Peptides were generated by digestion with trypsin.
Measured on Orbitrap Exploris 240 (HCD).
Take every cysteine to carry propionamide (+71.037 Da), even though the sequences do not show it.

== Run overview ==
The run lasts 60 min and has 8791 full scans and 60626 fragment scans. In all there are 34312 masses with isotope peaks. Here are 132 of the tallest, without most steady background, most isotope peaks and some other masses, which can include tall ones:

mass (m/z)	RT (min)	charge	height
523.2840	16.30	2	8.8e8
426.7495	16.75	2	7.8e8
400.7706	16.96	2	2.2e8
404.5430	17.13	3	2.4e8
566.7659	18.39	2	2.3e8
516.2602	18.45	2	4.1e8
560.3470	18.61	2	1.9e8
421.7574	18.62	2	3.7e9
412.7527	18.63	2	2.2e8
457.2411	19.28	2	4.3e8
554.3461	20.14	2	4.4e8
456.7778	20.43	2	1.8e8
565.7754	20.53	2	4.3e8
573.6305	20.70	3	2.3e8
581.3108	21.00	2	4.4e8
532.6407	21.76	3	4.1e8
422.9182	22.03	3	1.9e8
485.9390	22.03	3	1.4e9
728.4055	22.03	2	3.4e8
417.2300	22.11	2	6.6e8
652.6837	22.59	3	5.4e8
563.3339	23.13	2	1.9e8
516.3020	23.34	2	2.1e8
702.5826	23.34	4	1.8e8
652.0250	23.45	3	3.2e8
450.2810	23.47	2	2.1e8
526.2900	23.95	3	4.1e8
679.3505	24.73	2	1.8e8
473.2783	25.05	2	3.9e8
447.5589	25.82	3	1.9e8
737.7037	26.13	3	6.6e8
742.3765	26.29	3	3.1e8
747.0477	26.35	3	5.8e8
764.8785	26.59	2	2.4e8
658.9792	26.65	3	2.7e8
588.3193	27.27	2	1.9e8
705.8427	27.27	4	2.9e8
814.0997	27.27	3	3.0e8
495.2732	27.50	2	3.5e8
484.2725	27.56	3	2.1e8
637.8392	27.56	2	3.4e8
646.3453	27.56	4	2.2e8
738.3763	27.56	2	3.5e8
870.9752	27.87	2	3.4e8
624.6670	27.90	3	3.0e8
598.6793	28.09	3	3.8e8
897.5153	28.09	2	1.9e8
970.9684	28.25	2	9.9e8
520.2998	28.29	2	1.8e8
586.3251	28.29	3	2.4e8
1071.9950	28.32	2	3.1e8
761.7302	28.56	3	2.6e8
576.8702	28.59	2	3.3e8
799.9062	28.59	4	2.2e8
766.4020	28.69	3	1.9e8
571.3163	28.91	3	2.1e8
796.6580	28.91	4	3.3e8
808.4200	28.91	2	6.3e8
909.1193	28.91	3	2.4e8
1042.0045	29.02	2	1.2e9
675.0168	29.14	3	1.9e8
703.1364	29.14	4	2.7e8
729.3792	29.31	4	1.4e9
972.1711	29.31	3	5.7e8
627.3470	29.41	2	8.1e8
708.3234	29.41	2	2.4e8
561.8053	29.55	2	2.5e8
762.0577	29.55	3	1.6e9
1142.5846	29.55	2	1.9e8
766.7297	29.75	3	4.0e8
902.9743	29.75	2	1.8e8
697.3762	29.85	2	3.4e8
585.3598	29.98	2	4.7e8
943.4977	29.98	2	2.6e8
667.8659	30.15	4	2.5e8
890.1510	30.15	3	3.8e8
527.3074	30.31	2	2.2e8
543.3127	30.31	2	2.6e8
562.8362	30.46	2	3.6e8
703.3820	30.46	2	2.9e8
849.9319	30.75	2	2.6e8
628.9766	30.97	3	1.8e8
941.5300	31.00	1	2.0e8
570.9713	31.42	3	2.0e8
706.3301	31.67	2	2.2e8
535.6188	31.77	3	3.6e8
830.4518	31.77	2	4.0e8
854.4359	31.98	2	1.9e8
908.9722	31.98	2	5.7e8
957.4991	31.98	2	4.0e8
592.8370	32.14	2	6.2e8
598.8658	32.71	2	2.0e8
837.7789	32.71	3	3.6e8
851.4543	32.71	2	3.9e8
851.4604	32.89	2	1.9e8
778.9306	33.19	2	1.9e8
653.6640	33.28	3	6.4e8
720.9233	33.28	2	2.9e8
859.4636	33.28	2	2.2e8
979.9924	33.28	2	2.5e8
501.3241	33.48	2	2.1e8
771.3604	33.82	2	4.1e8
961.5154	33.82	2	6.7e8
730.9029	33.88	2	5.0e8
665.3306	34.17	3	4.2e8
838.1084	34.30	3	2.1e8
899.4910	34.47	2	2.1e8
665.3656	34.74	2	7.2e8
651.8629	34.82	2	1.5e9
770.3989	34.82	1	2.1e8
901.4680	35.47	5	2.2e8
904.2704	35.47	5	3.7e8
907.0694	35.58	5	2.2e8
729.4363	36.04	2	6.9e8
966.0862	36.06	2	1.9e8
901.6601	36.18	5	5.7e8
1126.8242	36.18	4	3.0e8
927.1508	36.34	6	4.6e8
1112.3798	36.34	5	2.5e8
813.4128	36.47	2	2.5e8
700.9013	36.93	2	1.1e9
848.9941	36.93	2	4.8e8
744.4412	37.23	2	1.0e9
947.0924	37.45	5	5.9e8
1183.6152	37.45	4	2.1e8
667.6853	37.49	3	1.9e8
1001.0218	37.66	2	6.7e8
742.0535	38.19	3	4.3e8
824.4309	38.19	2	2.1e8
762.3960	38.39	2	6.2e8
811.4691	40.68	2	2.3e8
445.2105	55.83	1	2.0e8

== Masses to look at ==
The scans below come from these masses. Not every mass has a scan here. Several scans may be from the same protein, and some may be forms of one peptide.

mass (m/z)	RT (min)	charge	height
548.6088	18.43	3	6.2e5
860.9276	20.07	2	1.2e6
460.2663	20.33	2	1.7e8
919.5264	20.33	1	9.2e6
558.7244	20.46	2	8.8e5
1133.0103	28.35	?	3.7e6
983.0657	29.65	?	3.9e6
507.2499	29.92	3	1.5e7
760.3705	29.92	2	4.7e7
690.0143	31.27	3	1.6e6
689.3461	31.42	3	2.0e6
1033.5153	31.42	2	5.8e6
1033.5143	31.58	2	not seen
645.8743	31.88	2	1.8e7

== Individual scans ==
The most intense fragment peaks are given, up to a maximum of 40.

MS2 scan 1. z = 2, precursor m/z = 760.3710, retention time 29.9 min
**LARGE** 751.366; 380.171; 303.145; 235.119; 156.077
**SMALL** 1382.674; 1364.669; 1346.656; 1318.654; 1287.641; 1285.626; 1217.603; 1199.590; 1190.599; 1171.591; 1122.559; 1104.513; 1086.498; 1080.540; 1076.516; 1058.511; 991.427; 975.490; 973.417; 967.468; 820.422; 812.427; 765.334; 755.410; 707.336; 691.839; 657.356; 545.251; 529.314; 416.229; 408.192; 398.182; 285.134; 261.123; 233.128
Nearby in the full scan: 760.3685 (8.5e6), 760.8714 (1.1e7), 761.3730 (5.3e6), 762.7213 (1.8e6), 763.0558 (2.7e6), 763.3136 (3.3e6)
Interpreted peaks:
m/z 156.077: y_1+
m/z 303.145: y_2+
m/z 416.229: y_3+
m/z 529.314: y_4+
m/z 755.410: y_6+
m/z 812.427: y_7+
m/z 975.490: y_8+
m/z 1122.559: y_9+
m/z 1285.626: y_10+
m/z 1382.674: y_11+
m/z 691.839: y_11++
m/z 235.119: b_2+
m/z 398.182: b_3+
m/z 545.251: b_4+
m/z 765.334: b_6+
m/z 991.427: b_8+
m/z 1104.513: b_9+
m/z 1217.603: b_10+
m/z 1364.669: b_11+
m/z 285.134: y_2-H2O+
m/z 380.171: b_3-H2O+
m/z 973.417: b_8-H2O+
m/z 1086.498: b_9-H2O+
m/z 1199.590: b_10-H2O+
m/z 1346.656: b_11-H2O+
m/z 1076.516: a_9+
m/z 751.366: parent-H2O++
m/z 233.128: int PY-CO
m/z 261.123: int PY
m/z 408.192: int PYF
Possible sequences:
1) HPYFYGPELLFH	99%

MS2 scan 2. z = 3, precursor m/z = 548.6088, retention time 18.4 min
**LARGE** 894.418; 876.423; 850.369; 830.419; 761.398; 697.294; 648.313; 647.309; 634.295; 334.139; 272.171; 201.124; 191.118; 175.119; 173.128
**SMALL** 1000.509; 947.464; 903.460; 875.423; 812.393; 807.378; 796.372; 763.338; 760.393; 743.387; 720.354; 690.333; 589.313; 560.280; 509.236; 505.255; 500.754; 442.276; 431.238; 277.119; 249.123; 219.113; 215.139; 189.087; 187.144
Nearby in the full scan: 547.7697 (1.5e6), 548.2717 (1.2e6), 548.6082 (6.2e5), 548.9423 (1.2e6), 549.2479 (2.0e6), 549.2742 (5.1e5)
Interpreted peaks:
m/z 175.119: y_1+
m/z 812.393: y_7+
m/z 277.119: b_2+
m/z 648.313: b_11-H2O++
m/z 249.123: a_2+
Possible sequences:
1) FEIQSQVESQHVGR	60%
2) another sequence or form	40%
Probably mixed in: FADLSEAANR, 2+, precursor 547.27. Ions: b_2+ 219.113, b_3+ 334.139, y_4+ 431.238, y_5+ 560.280, y_6+ 647.309, y_7+ 760.393, y_8+ 875.423

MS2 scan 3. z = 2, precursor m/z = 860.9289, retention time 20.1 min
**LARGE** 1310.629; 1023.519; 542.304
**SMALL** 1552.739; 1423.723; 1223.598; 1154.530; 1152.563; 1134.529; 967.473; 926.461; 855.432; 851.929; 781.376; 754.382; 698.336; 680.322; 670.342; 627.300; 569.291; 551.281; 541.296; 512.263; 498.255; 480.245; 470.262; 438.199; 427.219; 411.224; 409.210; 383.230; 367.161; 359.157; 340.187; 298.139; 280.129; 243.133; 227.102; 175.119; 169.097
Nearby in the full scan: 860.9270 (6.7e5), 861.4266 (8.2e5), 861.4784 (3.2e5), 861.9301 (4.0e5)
Interpreted peaks:
m/z 175.119: y_1+
m/z 542.304: y_6+
m/z 754.382: y_8+
m/z 855.432: y_9+
m/z 926.461: y_10+
m/z 1023.519: y_11+
m/z 512.263: y_11++
m/z 1152.563: y_12+
m/z 1223.598: y_13+
m/z 1310.629: y_14+
m/z 1423.723: y_15+
m/z 169.097: b_2+
m/z 298.139: b_3+
m/z 411.224: b_4+
m/z 498.255: b_5+
m/z 569.291: b_6+
m/z 698.336: b_7+
m/z 967.473: b_10+
m/z 280.129: b_3-H2O+
m/z 480.245: b_5-H2O+
m/z 551.281: b_6-H2O+
m/z 680.322: b_7-H2O+
m/z 383.230: a_4+
m/z 470.262: a_5+
m/z 541.296: a_6+
m/z 670.342: a_7+
m/z 851.929: parent-H2O++
m/z 227.102: int PE
m/z 243.133: int EL
m/z 340.187: int PEL
m/z 427.219: int PELS
m/z 627.300: int PELSAE
Possible sequences:
1) APELSAEPATPDPAAGAR	99%

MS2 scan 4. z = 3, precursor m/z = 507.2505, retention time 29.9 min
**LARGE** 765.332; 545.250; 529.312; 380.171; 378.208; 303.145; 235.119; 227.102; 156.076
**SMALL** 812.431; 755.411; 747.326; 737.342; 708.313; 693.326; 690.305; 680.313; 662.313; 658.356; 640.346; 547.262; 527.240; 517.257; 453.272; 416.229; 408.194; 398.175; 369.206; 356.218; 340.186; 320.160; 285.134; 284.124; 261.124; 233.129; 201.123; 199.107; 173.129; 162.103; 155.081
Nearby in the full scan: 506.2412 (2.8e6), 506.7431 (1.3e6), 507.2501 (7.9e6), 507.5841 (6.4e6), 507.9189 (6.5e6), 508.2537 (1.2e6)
Same neutral mass as scan 1, in a different charge state and at about the same time. Recurring here: scan 1's b_4+, b_6+, y_1+, y_2+, y_3+, y_4+, y_6+ and y_7+.
Interpreted peaks:
m/z 156.076: y_1+
m/z 303.145: y_2+
m/z 416.229: y_3+
m/z 529.312: y_4+
m/z 658.356: y_5+
m/z 755.411: y_6+
m/z 378.208: y_6++
m/z 812.431: y_7+
m/z 235.119: b_2+
m/z 545.250: b_4+
m/z 708.313: b_5+
m/z 765.332: b_6+
m/z 285.134: y_2-H2O+
m/z 640.346: y_5-H2O+
m/z 369.206: y_6-H2O++
m/z 380.171: b_3-H2O+
m/z 527.240: b_4-H2O+
m/z 690.305: b_5-H2O+
m/z 747.326: b_6-H2O+
m/z 517.257: a_4+
m/z 737.342: a_6+
m/z 155.081: int GP
m/z 199.107: int PE-CO
m/z 227.102: int PE
m/z 233.129: int PY-CO
m/z 261.124: int PY
m/z 284.124: int GPE
m/z 340.186: int PEL
m/z 356.218: int ELL
m/z 408.194: int PYF
m/z 453.272: int PELL
Possible sequences:
1) HPYFYGPELLFH	99%

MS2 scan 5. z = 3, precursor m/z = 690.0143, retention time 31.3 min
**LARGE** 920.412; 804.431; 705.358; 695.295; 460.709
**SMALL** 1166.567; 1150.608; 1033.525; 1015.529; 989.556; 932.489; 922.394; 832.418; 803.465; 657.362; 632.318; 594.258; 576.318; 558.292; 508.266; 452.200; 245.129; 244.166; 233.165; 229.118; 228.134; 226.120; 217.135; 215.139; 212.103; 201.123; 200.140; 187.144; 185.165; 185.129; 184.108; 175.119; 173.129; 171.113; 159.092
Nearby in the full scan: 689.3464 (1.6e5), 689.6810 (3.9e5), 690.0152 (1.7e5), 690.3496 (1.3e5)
Interpreted peaks:
m/z 594.258: y_5+
m/z 695.295: y_6+
m/z 920.412: y_8+
m/z 460.709: y_8++
m/z 245.129: b_2+
m/z 576.318: b_5+
m/z 705.358: b_6+
m/z 804.431: b_7+
m/z 932.489: b_8+
m/z 1033.525: b_9+
m/z 452.200: y_8-NH3++
m/z 1015.529: b_9-H2O+
m/z 217.135: a_2+
m/z 185.129: int AL
m/z 187.144: int TL-CO
m/z 200.140: int VQ-CO
m/z 201.123: int EV-CO
m/z 215.139: int TL
m/z 226.120: int PQ
m/z 228.134: int VQ
m/z 229.118: int EV
m/z 558.292: int PFALE
m/z 657.362: int PFALEV
Possible sequences:
1) FPFALEVQTLPQTCEGSK as its M+2 isotope	99%

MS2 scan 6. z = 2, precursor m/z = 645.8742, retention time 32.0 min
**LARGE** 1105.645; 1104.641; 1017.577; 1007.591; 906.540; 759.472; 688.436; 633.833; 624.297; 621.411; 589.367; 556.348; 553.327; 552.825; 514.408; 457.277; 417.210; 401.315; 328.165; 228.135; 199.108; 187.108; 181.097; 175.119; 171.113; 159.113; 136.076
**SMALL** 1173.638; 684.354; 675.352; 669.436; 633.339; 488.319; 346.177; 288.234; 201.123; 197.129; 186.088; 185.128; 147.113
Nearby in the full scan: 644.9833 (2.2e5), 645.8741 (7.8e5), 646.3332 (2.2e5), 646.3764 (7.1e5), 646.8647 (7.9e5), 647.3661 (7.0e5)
Interpreted peaks:
m/z 175.119: y_1+
m/z 488.319: y_4+
m/z 589.367: y_5+
m/z 688.436: y_6+
m/z 759.472: y_7+
m/z 906.540: y_8+
m/z 1007.591: y_9+
m/z 1104.641: y_10+
m/z 552.825: y_10++
m/z 187.108: b_2+
m/z 159.113: a_2+
m/z 171.113: int AV
m/z 181.097: int PT-H2O
m/z 197.129: int VP
m/z 199.108: int PT
m/z 201.123: int VT
m/z 328.165: int PTF-H2O
m/z 346.177: int PTF
m/z 553.327: y_10++ isotope
m/z 1105.645: y_10+ isotope
Possible sequences:
1) SVPTFAVTSLLR	99%

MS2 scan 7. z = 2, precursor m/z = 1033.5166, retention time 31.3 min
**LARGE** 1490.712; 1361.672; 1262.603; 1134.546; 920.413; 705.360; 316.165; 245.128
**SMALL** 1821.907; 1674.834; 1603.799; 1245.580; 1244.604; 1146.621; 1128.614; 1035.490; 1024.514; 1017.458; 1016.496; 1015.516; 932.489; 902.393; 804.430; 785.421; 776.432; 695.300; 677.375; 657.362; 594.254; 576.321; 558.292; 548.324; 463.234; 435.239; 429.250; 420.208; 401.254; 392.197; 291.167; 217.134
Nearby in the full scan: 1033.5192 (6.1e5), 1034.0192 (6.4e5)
Interpreted peaks:
m/z 291.167: y_3+
m/z 420.208: y_4+
m/z 594.254: y_5+
m/z 695.300: y_6+
m/z 920.413: y_8+
m/z 1134.546: y_10+
m/z 1262.603: y_11+
m/z 1361.672: y_12+
m/z 1490.712: y_13+
m/z 1603.799: y_14+
m/z 1674.834: y_15+
m/z 1821.907: y_16+
m/z 245.128: b_2+
m/z 392.197: b_3+
m/z 463.234: b_4+
m/z 576.321: b_5+
m/z 705.360: b_6+
m/z 804.430: b_7+
m/z 932.489: b_8+
m/z 1146.621: b_10+
m/z 1244.604: y_11-H2O+
m/z 1245.580: y_11-NH3+
m/z 1015.516: b_9-H2O+
m/z 1128.614: b_10-H2O+
m/z 217.134: a_2+
m/z 435.239: a_4+
m/z 548.324: a_5+
m/z 776.432: a_7+
m/z 1024.514: parent-H2O++
m/z 316.165: int PFA
m/z 429.250: int PFAL
m/z 558.292: int PFALE
m/z 657.362: int PFALEV
Possible sequences:
1) FPFALEVQTLPQTCEGSK	99%

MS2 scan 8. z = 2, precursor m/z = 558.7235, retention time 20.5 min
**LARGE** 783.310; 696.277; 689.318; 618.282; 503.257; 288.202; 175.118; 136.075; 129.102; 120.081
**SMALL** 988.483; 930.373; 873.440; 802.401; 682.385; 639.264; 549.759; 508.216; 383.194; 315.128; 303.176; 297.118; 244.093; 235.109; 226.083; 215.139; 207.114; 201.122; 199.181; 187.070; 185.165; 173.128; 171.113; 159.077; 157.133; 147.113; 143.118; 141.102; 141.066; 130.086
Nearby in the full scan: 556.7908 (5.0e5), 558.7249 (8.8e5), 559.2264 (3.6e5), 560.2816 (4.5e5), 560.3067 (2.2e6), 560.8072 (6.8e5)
Interpreted peaks:
m/z 175.118: y_1+
m/z 508.216: y_4+
m/z 639.264: y_5+
m/z 783.310: y_7+
m/z 930.373: y_8+
m/z 187.070: b_2+
m/z 159.077: a_2+
m/z 120.081: Imm-F
Possible sequences:
1) ADFSGMSMDR	99%

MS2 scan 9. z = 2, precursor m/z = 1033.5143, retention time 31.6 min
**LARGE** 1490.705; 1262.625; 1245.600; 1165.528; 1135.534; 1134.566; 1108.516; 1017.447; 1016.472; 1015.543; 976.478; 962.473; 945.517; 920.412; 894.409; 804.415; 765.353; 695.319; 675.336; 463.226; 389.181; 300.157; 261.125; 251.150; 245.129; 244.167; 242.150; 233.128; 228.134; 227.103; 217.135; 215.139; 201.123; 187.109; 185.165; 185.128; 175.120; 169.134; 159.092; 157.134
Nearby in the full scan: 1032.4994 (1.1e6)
The same precursor as scan 7 and at about the same time. The peaks in common include scan 7's b_2+, b_4+, b_7+, y_8+, y_10+, y_11+ and y_13+.
Interpreted peaks:
m/z 920.412: y_8+
m/z 1134.566: y_10+
m/z 1262.625: y_11+
m/z 1490.705: y_13+
m/z 245.129: b_2+
m/z 463.226: b_4+
m/z 804.415: b_7+
m/z 1016.472: y_9-NH3+
m/z 1245.600: y_11-NH3+
m/z 1015.543: b_9-H2O+
m/z 217.135: a_2+
Possible sequences:
1) FPFALEVQTLPQTCEGSK	90%

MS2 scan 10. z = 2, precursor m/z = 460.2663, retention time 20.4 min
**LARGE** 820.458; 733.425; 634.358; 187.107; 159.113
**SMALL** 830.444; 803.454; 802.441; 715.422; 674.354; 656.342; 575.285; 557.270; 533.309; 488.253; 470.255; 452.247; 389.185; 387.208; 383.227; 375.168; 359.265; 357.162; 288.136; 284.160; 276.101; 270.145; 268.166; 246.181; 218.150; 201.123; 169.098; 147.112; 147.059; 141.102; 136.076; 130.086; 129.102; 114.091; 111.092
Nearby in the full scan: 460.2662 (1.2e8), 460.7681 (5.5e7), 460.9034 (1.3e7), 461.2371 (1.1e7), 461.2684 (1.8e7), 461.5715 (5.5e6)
Interpreted peaks:
m/z 147.112: y_1+
m/z 246.181: y_2+
m/z 359.265: y_3+
m/z 533.309: y_4+
m/z 634.358: y_5+
m/z 733.425: y_6+
m/z 820.458: y_7+
m/z 187.107: b_2+
m/z 674.354: b_6+
m/z 129.102: y_1-H2O+
m/z 130.086: y_1-NH3+
m/z 715.422: y_6-H2O+
m/z 802.441: y_7-H2O+
m/z 169.098: b_2-H2O+
m/z 268.166: b_3-H2O+
m/z 656.342: b_6-H2O+
m/z 159.113: a_2+
m/z 201.123: int VT
m/z 276.101: int TC
m/z 288.136: int CL
m/z 375.168: int VTC
m/z 387.208: int CLV
m/z 389.185: int TCL
m/z 488.253: int VTCL
Possible sequences:
1) VSVTCLVK	99%

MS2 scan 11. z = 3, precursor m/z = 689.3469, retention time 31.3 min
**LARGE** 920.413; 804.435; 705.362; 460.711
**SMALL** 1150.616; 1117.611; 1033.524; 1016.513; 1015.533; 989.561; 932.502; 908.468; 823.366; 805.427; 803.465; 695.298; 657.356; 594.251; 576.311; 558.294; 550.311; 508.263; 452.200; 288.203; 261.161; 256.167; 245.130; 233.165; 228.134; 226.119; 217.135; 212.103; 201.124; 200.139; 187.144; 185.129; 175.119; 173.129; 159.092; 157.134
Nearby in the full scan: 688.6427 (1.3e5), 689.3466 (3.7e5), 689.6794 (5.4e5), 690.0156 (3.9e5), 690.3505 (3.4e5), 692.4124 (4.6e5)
Same neutral mass as scan 7, at another charge and at about the same time. Shared peaks include scan 7's b_2+, b_5+, b_6+, b_7+, b_8+, y_5+, y_6+ and y_8+.
Interpreted peaks:
m/z 594.251: y_5+
m/z 695.298: y_6+
m/z 823.366: y_7+
m/z 920.413: y_8+
m/z 460.711: y_8++
m/z 245.130: b_2+
m/z 576.311: b_5+
m/z 705.362: b_6+
m/z 804.435: b_7+
m/z 932.502: b_8+
m/z 1033.524: b_9+
m/z 452.200: y_8-NH3++
m/z 1015.533: b_9-H2O+
m/z 1016.513: b_9-NH3+
m/z 217.135: a_2+
m/z 157.134: int AL-CO
m/z 185.129: int AL
m/z 200.139: int VQ-CO
m/z 226.119: int PQ
m/z 228.134: int VQ
m/z 558.294: int PFALE
m/z 657.356: int PFALEV
Possible sequences:
1) FPFALEVQTLPQTCEGSK	99%

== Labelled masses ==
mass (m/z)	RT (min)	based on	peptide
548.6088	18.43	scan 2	FEIQSQVESQHVGR (uncertain)
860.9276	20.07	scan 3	APELSAEPATPDPAAGAR
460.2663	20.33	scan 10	VSVTCLVK
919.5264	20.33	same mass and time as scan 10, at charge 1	VSVTCLVK
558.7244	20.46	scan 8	ADFSGMSMDR
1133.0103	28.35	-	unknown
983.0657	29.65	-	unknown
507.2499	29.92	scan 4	HPYFYGPELLFH
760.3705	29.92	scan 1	HPYFYGPELLFH
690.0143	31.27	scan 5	FPFALEVQTLPQTCEGSK as its M+2 isotope
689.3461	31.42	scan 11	FPFALEVQTLPQTCEGSK
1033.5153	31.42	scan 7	FPFALEVQTLPQTCEGSK
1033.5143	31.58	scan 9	FPFALEVQTLPQTCEGSK
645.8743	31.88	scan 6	SVPTFAVTSLLR